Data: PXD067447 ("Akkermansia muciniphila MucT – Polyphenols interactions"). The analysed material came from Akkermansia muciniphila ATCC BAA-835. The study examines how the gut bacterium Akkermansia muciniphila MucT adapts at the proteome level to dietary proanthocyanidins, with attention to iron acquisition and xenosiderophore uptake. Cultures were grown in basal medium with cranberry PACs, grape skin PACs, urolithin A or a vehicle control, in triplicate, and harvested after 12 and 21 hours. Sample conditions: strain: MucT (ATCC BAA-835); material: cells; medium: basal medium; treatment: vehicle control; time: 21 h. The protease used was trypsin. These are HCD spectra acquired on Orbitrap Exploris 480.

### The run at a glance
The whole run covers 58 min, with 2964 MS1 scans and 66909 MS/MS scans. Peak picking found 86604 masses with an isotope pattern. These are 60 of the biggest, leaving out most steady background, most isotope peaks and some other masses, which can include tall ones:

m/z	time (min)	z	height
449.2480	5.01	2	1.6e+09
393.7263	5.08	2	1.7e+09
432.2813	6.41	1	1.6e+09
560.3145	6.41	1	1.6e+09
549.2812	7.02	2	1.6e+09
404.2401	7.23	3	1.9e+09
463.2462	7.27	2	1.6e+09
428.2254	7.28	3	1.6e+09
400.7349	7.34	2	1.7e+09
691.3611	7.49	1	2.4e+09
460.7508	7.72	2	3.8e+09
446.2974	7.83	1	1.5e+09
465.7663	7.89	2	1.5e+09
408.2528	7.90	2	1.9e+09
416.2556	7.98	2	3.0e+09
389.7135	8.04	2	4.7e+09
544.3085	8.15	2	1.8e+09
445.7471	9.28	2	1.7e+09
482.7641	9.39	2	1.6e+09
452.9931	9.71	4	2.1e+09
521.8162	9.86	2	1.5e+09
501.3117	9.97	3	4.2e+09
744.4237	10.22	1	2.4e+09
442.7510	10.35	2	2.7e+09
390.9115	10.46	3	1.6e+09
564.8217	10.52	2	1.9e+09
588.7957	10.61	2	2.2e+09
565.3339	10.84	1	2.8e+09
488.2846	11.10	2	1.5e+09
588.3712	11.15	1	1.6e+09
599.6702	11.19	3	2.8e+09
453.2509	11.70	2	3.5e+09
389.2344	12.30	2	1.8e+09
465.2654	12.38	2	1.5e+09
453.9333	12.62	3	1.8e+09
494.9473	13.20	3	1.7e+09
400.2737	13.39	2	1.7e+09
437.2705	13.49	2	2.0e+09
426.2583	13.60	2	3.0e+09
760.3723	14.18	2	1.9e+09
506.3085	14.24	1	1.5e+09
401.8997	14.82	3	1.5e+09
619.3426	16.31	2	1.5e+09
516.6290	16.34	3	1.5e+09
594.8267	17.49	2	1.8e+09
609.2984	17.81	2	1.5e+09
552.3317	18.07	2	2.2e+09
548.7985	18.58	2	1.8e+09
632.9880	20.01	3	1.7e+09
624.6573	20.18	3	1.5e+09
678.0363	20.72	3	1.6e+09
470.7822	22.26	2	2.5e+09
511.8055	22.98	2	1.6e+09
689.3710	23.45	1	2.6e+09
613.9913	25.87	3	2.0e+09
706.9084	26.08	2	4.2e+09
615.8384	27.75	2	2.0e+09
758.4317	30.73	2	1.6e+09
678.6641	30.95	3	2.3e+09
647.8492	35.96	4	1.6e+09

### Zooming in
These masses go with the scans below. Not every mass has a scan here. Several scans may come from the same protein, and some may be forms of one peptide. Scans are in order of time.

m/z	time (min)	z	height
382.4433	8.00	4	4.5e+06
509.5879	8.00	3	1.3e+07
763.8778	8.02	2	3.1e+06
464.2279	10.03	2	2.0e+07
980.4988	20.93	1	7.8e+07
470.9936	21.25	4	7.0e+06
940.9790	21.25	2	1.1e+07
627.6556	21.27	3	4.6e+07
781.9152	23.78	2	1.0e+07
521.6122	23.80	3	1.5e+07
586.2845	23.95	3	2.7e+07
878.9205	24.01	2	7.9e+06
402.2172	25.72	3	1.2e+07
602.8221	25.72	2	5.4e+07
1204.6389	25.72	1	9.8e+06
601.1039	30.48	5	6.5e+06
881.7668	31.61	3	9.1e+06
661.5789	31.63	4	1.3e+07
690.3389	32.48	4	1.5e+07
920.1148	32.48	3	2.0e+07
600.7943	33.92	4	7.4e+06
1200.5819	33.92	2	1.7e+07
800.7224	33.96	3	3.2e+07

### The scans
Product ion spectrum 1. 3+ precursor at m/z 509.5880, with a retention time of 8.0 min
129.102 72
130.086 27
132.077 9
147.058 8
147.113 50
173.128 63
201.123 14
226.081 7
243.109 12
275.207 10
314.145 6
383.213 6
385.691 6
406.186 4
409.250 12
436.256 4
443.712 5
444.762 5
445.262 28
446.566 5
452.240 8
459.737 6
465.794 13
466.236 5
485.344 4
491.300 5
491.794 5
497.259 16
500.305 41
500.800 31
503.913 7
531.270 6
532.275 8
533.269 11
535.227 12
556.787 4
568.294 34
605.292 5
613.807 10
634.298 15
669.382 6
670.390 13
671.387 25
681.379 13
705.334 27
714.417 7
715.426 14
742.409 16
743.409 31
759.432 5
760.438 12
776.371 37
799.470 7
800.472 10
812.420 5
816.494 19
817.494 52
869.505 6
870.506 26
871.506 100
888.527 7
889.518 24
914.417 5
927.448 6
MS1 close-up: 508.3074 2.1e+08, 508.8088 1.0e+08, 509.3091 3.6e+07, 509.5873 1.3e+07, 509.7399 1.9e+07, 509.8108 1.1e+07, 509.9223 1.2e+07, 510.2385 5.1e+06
Ranked matches:
#1 GDKNGKDMLANHAR - 90%
Fragment assignments:
568.294: y5
497.259: y4
681.379: y6
613.807: y11(2+)
452.240: y12(3+)
503.913: prec-17(3+)
383.213: y3
927.448: y8
605.292: y11-17(2+)
812.420: y7
556.787: y10(2+)

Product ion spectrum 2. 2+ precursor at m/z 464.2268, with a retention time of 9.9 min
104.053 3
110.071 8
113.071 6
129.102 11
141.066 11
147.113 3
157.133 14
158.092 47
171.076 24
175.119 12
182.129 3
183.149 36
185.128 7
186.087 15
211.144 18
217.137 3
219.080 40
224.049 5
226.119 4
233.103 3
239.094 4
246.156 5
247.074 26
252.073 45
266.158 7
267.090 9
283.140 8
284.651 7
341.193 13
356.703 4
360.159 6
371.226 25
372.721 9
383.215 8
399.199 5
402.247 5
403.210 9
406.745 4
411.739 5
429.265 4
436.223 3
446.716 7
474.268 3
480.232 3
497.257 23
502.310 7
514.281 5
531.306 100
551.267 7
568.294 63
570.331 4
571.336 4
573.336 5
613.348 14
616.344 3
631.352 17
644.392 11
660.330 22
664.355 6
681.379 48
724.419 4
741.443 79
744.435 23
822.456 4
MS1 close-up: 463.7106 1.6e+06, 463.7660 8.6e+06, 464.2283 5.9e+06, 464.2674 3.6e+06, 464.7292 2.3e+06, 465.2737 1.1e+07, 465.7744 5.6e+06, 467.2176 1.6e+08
Compared with scan 1, this peptide measures about 599.30 Da lighter. Shared peaks include scan 1's y3, y4, y5 and y6.
Ranked matches:
#1 DMLANHAR - 99%
Fragment assignments:
568.294: y5
681.379: y6
158.092: y1-17
219.080: a2
247.074: b2
497.257: y4
341.193: y6(2+)
175.119: y1
110.071: immonium H
383.215: y3
551.267: y5-17
284.651: y5(2+)
664.355: y6-17
360.159: b3
246.156: y2
480.232: y4-17
104.053: immonium M
Probably co-isolated: NAPLPMRK, charge 2, m/z 463.77; its peaks: y1 147.113, b2 186.087, b3 283.140, y4 531.306, y5 644.392, y6 741.443

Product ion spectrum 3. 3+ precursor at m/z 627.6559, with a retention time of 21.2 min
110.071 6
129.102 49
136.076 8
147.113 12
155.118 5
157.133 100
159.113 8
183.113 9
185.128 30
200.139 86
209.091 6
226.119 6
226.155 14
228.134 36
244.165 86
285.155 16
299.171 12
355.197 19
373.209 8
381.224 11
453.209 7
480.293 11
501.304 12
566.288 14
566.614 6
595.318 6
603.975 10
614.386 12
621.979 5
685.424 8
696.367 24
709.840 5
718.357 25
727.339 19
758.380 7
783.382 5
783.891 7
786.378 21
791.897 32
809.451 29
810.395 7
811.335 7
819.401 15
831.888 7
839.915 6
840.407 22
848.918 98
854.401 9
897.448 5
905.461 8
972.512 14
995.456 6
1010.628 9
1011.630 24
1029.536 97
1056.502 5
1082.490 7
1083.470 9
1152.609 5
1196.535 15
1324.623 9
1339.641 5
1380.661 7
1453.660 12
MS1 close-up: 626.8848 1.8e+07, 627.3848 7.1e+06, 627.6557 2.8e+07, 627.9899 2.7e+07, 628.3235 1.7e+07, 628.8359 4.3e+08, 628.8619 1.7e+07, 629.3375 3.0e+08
Ranked matches:
#1 ALNFYRDDSNALKEPK - 99%
Fragment assignments:
157.133: a2
848.918: y14(2+)
200.139: internal LN-28
244.165: y2
129.102: y1-18
228.134: internal LN
791.897: y13(2+)
185.128: b2
718.357: y12(2+)
840.407: y14-17(2+)
355.197: y3-18
1196.535: b10
819.401: b14(2+)
226.155: y2-18
614.386: y5
299.171: b3
147.113: y1
501.304: y4
603.975: y15(3+)
905.461: y15(2+)
136.076: immonium Y
685.424: y6
373.209: y3
1082.490: b9
1380.661: b12
810.395: b14-18(2+)
839.915: y14-18(2+)
995.456: b8
621.979: prec-17(3+)
783.382: y13-17(2+)

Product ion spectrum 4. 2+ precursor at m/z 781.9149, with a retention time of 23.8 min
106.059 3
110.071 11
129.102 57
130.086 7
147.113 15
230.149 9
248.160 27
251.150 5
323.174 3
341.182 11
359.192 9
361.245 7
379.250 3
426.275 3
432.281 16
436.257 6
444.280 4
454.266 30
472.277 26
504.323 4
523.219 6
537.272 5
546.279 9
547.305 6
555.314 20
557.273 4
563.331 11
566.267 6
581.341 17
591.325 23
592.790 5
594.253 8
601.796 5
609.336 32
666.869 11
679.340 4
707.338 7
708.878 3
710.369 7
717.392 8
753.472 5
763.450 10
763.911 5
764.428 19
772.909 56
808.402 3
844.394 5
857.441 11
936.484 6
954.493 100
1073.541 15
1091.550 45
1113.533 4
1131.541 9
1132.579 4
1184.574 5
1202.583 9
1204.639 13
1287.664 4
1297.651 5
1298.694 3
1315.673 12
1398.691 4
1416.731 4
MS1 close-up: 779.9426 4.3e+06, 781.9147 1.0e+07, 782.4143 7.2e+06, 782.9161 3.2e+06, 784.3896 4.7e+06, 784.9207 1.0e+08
Ranked matches:
#1 ETKIHPFYDALTK - 99%
Fragment assignments:
954.493: y8
129.102: y1-18
772.909: prec-18(2+)
1091.550: y9
609.336: b5
454.266: b4-18
248.160: y2
472.277: b4
591.325: b5-18
581.341: a5
432.281: y4
147.113: y1
1073.541: y9-18
1204.639: y10
1315.673: b11
110.071: immonium H
857.441: y7
341.182: b3-18
666.869: y11(2+)
230.149: y2-18
546.279: y9(2+)
1202.583: b10
359.192: b3
1131.541: b9
594.253: internal PFYDA
717.392: y12(2+)
707.338: internal PFYDAL
710.369: y6
130.086: y1-17
361.245: y3
547.305: y5
523.219: internal PFYD
936.484: y8-18
537.272: y9-18(2+)
592.790: b10-18(2+)
251.150: internal IH
1297.651: b11-18
601.796: b10(2+)
1184.574: b10-18
557.273: b9-18(2+)
1113.533: b9-18
1287.664: a11
444.280: a4
708.878: y12-17(2+)

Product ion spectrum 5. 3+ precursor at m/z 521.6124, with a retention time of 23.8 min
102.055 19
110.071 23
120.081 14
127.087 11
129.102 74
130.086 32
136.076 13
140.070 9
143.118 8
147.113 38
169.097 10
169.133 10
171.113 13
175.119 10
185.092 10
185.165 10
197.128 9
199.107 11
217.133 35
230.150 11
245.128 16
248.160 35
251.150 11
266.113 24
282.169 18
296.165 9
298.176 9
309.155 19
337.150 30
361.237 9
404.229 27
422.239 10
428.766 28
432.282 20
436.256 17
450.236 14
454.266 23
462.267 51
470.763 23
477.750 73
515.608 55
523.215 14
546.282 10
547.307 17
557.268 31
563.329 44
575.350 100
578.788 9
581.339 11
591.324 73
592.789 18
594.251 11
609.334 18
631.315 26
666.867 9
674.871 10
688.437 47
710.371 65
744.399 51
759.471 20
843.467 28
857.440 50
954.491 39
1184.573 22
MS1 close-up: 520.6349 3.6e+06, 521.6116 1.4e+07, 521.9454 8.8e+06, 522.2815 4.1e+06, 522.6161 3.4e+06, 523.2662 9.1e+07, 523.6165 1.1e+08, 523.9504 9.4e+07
Same neutral mass as scan 4, in a different charge state and at about the same time. The peaks in common include scan 4's y2, y4, y5, y6, y7, y8, y9(2+) and y11(2+).
Ranked matches:
#1 ETKIHPFYDALTK - 99%
Fragment assignments:
129.102: y1-18
591.324: b5-18
477.750: y8(2+)
710.371: y6
515.608: prec-18(3+)
857.440: y7
954.491: y8
147.113: y1
217.133: internal PF-28
248.160: y2
130.086: y1-17
557.268: b9-18(2+)
110.071: immonium H
454.266: b4-18
1184.573: b10-18
432.282: y4
102.055: a1
609.334: b5
592.789: b10-18(2+)
547.307: y5
245.128: internal PF
523.215: internal PFYD
120.081: immonium F
136.076: immonium Y
594.251: internal PFYDA
230.150: y2-18
251.150: internal IH
581.339: a5
546.282: y9(2+)
666.867: y11(2+)
296.165: b5-18(2+)

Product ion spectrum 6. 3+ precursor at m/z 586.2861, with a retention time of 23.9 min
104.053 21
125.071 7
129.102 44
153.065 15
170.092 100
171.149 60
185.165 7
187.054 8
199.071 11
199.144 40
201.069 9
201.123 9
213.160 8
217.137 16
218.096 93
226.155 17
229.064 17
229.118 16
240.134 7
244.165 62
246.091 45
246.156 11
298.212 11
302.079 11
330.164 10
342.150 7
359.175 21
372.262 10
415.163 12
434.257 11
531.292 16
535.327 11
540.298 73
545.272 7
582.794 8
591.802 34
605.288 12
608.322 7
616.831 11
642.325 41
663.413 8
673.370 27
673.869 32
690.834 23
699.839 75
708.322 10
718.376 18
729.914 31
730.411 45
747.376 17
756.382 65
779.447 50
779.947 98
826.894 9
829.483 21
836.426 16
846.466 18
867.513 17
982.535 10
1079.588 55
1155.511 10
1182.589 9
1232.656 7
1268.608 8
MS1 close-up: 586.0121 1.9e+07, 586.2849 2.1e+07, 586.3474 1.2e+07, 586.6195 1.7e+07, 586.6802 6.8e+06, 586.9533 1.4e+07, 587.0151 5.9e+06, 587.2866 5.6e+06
Ranked matches:
#1 NMLDTCPDGFKYKPK - 99%
Fragment assignments:
218.096: a2
699.839: y12(2+)
540.298: y9(2+)
756.382: y13(2+)
244.165: y2
1079.588: y9
246.091: b2
129.102: y1-18
642.325: y11(2+)
591.802: y10(2+)
690.834: y12-18(2+)
104.053: immonium M
359.175: b3
747.376: y13-18(2+)
867.513: y7
226.155: y2-18
229.064: b2-17
229.118: internal LD
531.292: y9-18(2+)
535.327: y4
434.257: y7(2+)
372.262: y3
982.535: y8
330.164: internal LDT
1182.589: y10
201.123: internal LD-28
201.069: internal CP
663.413: y5
582.794: y10-18(2+)
545.272: internal PDGFK
342.150: b3-17
Probably co-isolated: VVVLLEEKKLTEEAR, charge 3, m/z 586.01; its peaks: b2 199.144, y2 246.156, b3 298.212, y5 605.288, y6 718.376, y7 846.466

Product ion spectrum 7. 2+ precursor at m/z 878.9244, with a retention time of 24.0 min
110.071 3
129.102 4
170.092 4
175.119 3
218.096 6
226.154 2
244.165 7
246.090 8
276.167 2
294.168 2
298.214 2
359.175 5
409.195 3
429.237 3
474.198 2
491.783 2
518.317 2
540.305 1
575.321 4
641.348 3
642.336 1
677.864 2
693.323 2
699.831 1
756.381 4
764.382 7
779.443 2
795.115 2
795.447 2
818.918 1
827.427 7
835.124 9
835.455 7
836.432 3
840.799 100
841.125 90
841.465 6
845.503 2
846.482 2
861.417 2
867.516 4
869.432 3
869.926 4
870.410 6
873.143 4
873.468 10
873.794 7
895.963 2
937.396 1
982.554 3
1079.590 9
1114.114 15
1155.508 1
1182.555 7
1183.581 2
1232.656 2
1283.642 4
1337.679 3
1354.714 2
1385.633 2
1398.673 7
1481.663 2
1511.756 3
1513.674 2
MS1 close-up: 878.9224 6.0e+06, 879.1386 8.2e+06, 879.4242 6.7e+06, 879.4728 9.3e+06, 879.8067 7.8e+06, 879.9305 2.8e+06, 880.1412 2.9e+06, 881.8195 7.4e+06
Same neutral mass as scan 6, at another charge and at about the same time. Shared peaks include scan 6's b3, y2, y7, y9, y9(2+), y11(2+), y12(2+) and y13(2+).
Ranked matches:
#1 NMLDTCPDGFKYKPK - 99%
Fragment assignments:
1079.590: y9
246.090: b2
244.165: y2
1398.673: y12
218.096: a2
870.410: prec-17(2+)
359.175: b3
869.926: prec-18(2+)
867.516: y7
1283.642: y11
756.381: y13(2+)
129.102: y1-18
1511.756: y13
1513.674: b13
474.198: b4
226.154: y2-18
642.336: y11(2+)
540.305: y9(2+)
699.831: y12(2+)
Probably co-isolated: DHRPLLLHPAMPASIEINNRGQR, charge 3, m/z 879.13; its peaks: y1 175.119, b3 409.195, b7 845.503, b8 982.554, y12 1354.714

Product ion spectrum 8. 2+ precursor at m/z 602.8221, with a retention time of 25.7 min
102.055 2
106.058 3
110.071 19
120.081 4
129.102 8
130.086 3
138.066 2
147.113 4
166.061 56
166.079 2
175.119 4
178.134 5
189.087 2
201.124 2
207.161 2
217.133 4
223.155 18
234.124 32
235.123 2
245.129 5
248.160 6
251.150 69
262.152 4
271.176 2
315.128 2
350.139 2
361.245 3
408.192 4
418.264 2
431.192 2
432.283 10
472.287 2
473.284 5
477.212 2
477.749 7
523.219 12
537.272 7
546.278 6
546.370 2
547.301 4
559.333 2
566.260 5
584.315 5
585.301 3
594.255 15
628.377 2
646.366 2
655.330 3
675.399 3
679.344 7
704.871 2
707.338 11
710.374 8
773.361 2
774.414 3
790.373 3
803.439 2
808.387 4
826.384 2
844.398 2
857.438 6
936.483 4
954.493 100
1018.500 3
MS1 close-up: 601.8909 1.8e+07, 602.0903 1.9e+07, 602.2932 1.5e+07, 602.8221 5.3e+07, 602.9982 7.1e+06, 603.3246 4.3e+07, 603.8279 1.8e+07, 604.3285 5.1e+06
Against scan 4, the neutral mass is about 358.19 Da lighter. Recurring here: scan 4's y1, y2, y3, y4, y6, y7, y8 and y9(2+). Shifted by that mass: that scan's b5 to 251.150 (b2 here), b9 to 773.361 (b6 here), b10 to 844.398 (b7 here).
Ranked matches:
#1 IHPFYDALTK - 99%
Fragment assignments:
954.493: y8
251.150: b2
110.071: immonium H
223.155: a2
594.255: internal PFYDA
523.219: internal PFYD
707.338: internal PFYDAL
432.283: y4
129.102: y1-18
710.374: y6
477.749: y8(2+)
537.272: y9-18(2+)
857.438: y7
248.160: y2
546.278: y9(2+)
245.129: internal PF
936.483: y8-18
147.113: y1
217.133: internal PF-28
408.192: internal PFY
120.081: immonium F
361.245: y3
130.086: y1-17
826.384: b7-18
844.398: b7
773.361: b6

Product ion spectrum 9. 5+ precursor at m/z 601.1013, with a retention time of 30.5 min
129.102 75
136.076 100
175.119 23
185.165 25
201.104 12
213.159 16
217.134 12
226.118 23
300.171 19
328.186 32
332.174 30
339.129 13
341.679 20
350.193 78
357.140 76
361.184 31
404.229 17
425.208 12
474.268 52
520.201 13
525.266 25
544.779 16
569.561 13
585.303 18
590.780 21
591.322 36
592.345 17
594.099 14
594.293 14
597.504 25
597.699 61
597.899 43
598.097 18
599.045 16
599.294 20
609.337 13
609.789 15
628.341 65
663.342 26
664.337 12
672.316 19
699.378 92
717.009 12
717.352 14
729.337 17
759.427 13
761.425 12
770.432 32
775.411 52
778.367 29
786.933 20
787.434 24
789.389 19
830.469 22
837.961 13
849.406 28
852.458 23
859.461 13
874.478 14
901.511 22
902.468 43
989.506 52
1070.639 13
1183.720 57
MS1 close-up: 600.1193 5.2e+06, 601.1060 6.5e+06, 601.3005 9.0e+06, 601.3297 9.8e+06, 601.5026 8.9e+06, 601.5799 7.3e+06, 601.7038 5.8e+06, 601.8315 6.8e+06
Ranked matches:
#1 ETKIHPFYDALTKNYMSLADGSEKSR - 90%
Fragment assignments:
136.076: immonium Y
597.699: prec-17(5+)
597.899: prec-17(5+) 13C
591.322: b5-18
332.174: y6(2+)
778.367: y7
849.406: y8
663.342: y6
597.504: prec-18(5+)
525.266: y10(2+)
175.119: y1
590.780: y11(2+)
672.316: y12(2+)
598.097: prec-17(5+) 13C2
729.337: y13(2+)
609.337: b5
425.208: y8(2+)
717.009: y19(3+)

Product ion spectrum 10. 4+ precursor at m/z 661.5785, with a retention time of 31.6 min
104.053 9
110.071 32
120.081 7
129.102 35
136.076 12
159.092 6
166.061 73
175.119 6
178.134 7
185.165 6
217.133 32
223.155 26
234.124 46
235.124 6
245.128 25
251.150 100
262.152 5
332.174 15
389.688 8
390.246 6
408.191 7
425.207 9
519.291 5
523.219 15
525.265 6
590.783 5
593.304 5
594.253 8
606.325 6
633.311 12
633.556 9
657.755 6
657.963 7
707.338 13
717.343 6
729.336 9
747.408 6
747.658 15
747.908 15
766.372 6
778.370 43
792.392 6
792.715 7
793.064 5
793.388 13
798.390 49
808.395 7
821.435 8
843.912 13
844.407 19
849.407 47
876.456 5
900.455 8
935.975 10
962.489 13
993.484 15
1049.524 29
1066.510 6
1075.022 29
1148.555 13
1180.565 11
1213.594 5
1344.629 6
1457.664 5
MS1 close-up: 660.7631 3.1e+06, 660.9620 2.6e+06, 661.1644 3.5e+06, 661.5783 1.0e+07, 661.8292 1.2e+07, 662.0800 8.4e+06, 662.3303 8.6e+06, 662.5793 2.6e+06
Compared with scan 9, this peptide measures about 358.19 Da lighter. Shared peaks include scan 9's y1, y6(2+), y7, y8, y8(2+), y10(2+), y11(2+) and y13(2+). Moved by the same mass: that scan's b5 to 251.150 (b2 here).
Ranked matches:
#1 IHPFYDALTKNYMSLADGSEKSR - 99%
Fragment assignments:
251.150: b2
798.390: y21(3+)
849.407: y8
778.370: y7
110.071: immonium H
1049.524: y10
1075.022: y19(2+)
223.155: a2
245.128: y2-17
844.407: b7
993.484: y18(2+)
523.219: internal PFYD
332.174: y6(2+)
962.489: y9
793.388: y14(2+)
707.338: internal PFYDAL
843.912: y15(2+)
1148.555: y20(2+)
136.076: immonium Y
633.311: y22(4+)
1180.565: y11
935.975: y17(2+)
729.336: y13(2+)
104.053: immonium M
633.556: y22(4+) 13C
425.207: y8(2+)
900.455: y16(2+)
594.253: internal PFYDA
389.688: y7(2+)
120.081: immonium F
408.191: internal PFY
390.246: y3
525.265: y10(2+)
175.119: y1
606.325: y5
1066.510: y19-17(2+)
590.783: y11(2+)
519.291: y4
262.152: y2
1457.664: y13

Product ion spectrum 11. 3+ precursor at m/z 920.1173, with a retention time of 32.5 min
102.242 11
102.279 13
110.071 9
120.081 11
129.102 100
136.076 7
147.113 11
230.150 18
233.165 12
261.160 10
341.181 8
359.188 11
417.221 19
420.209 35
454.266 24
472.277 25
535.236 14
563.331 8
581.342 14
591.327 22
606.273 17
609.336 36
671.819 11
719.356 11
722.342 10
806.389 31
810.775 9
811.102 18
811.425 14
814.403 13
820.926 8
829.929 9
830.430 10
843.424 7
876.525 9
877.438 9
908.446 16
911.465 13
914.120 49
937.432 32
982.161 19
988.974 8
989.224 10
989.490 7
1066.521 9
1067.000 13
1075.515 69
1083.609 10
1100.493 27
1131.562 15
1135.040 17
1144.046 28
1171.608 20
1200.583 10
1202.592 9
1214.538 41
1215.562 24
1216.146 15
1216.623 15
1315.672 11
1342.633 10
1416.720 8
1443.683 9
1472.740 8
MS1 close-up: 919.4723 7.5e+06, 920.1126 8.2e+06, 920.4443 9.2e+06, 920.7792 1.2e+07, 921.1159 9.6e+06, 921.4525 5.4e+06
Relative to scan 9, this peptide measures about 243.14 Da lighter. Shared peaks include scan 9's b5. Moved by the same mass: that scan's y6 to 420.209 (y4 here), y7 to 535.236 (y5 here), y8 to 606.273 (y6 here).
Ranked matches:
#1 ETKIHPFYDALTKNYMSLADGSEK - 99%
Fragment assignments:
129.102: y1-18
1075.515: y19(2+)
914.120: prec-18(3+)
1214.538: y11
609.336: b5
420.209: y4
937.432: y9
806.389: y8
1144.046: y20(2+)
1100.493: y10
472.277: b4
454.266: b4-18
591.327: b5-18
230.150: internal TK
1135.040: y20-18(2+)
606.273: y6
581.342: a5
535.236: y5
814.403: y15(2+)
911.465: b15(2+)
1067.000: y19-17(2+)
359.188: b3
1315.672: b11
719.356: y7
671.819: y12(2+)
147.113: y1
120.081: immonium F
1342.633: y12
830.430: b14(2+) 13C
722.342: y13(2+)
1200.583: y21(2+)
1202.592: b10
1443.683: y13
829.929: b14(2+)
110.071: immonium H
820.926: b14-18(2+)
341.181: b3-18
1416.720: b12
843.424: y22(3+)
136.076: immonium Y

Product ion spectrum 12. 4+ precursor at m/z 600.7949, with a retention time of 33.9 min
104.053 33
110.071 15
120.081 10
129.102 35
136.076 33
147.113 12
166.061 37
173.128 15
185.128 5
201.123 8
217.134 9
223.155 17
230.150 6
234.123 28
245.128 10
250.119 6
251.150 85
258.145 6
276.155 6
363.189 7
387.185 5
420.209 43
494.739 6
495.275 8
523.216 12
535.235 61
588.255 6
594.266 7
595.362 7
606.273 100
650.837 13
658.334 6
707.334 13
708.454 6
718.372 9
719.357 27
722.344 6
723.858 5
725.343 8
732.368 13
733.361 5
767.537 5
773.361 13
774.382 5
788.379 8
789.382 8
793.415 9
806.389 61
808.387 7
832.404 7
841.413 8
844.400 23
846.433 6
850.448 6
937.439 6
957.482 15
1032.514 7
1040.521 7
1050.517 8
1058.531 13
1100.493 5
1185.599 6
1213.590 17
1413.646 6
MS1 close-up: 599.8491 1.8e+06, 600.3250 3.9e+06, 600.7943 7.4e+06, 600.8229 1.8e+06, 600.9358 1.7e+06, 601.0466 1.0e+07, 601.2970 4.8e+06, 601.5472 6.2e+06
Compared with scan 10, this peptide measures about 243.13 Da lighter. The peaks in common include scan 10's b2 and b7. Moved by the same mass: scan 10's y3 to 147.113 (y1 here), y4 to 276.155 (y2 here), y5 to 363.189 (y3 here), y7 to 535.235 (y5 here), y8 to 606.273 (y6 here).
Ranked matches:
#1 IHPFYDALTKNYMSLADGSEK - 99%
Fragment assignments:
606.273: y6
251.150: b2
806.389: y8
535.235: y5
420.209: y4
129.102: y1-18
136.076: immonium Y
104.053: immonium M
719.357: y7
844.400: b7
223.155: a2
957.482: b8
173.128: internal SL-28
110.071: immonium H
732.368: b12(2+)
1058.531: b9
650.837: b11(2+)
773.361: b6
523.216: internal PFYD
147.113: y1
245.128: internal PF
120.081: immonium F
217.134: internal PF-28
495.275: b4
201.123: internal SL
841.413: b14(2+)
789.382: b13-17(2+)
788.379: y8-18
363.189: y3
832.404: b14-18(2+)
1040.521: b9-18
230.150: internal TK
258.145: y2-18
722.344: y13(2+)
276.155: y2
658.334: b5
185.128: internal AL
1100.493: y10
387.185: b6(2+)
723.858: b12-17(2+)

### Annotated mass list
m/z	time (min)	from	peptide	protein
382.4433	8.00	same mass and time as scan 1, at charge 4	GDKNGKDMLANHAR	Uncharacterized protein (B2UPP3)
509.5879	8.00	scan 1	GDKNGKDMLANHAR	Uncharacterized protein (B2UPP3)
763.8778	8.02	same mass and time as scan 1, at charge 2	GDKNGKDMLANHAR	Uncharacterized protein (B2UPP3)
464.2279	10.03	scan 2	DMLANHAR	Uncharacterized protein (B2UPP3)
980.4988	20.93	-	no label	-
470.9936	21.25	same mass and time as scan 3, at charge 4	ALNFYRDDSNALKEPK	Uncharacterized protein (B2UPP3)
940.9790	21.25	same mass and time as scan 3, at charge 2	ALNFYRDDSNALKEPK	Uncharacterized protein (B2UPP3)
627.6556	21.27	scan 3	ALNFYRDDSNALKEPK	Uncharacterized protein (B2UPP3)
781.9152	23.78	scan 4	ETKIHPFYDALTK	Uncharacterized protein (B2UPP3)
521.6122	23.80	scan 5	ETKIHPFYDALTK	Uncharacterized protein (B2UPP3)
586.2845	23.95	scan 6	NMLDTCPDGFKYKPK	Uncharacterized protein (B2UPP3)
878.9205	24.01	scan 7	NMLDTCPDGFKYKPK	Uncharacterized protein (B2UPP3)
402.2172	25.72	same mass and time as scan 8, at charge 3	IHPFYDALTK	Uncharacterized protein (B2UPP3)
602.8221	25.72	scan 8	IHPFYDALTK	Uncharacterized protein (B2UPP3)
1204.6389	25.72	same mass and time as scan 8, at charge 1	IHPFYDALTK	Uncharacterized protein (B2UPP3)
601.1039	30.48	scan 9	ETKIHPFYDALTKNYMSLADGSEKSR	Uncharacterized protein (B2UPP3)
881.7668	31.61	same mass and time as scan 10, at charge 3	IHPFYDALTKNYMSLADGSEKSR	Uncharacterized protein (B2UPP3)
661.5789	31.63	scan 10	IHPFYDALTKNYMSLADGSEKSR	Uncharacterized protein (B2UPP3)
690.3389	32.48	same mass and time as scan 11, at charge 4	ETKIHPFYDALTKNYMSLADGSEK	Uncharacterized protein (B2UPP3)
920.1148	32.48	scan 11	ETKIHPFYDALTKNYMSLADGSEK	Uncharacterized protein (B2UPP3)
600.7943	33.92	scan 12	IHPFYDALTKNYMSLADGSEK	Uncharacterized protein (B2UPP3)
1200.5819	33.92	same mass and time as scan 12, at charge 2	IHPFYDALTKNYMSLADGSEK	Uncharacterized protein (B2UPP3)
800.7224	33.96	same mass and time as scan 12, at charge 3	IHPFYDALTKNYMSLADGSEK	Uncharacterized protein (B2UPP3)

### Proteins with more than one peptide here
- Scans 1, 2, 3, 4, 5, 6, 7, 8, 9, 10, 11 and 12: 10 peptides of Uncharacterized protein (Amuc_2112, B2UPP3). These scans cover residues 763-776, 849-864, 893-907 and 911-936 of its 969 residues.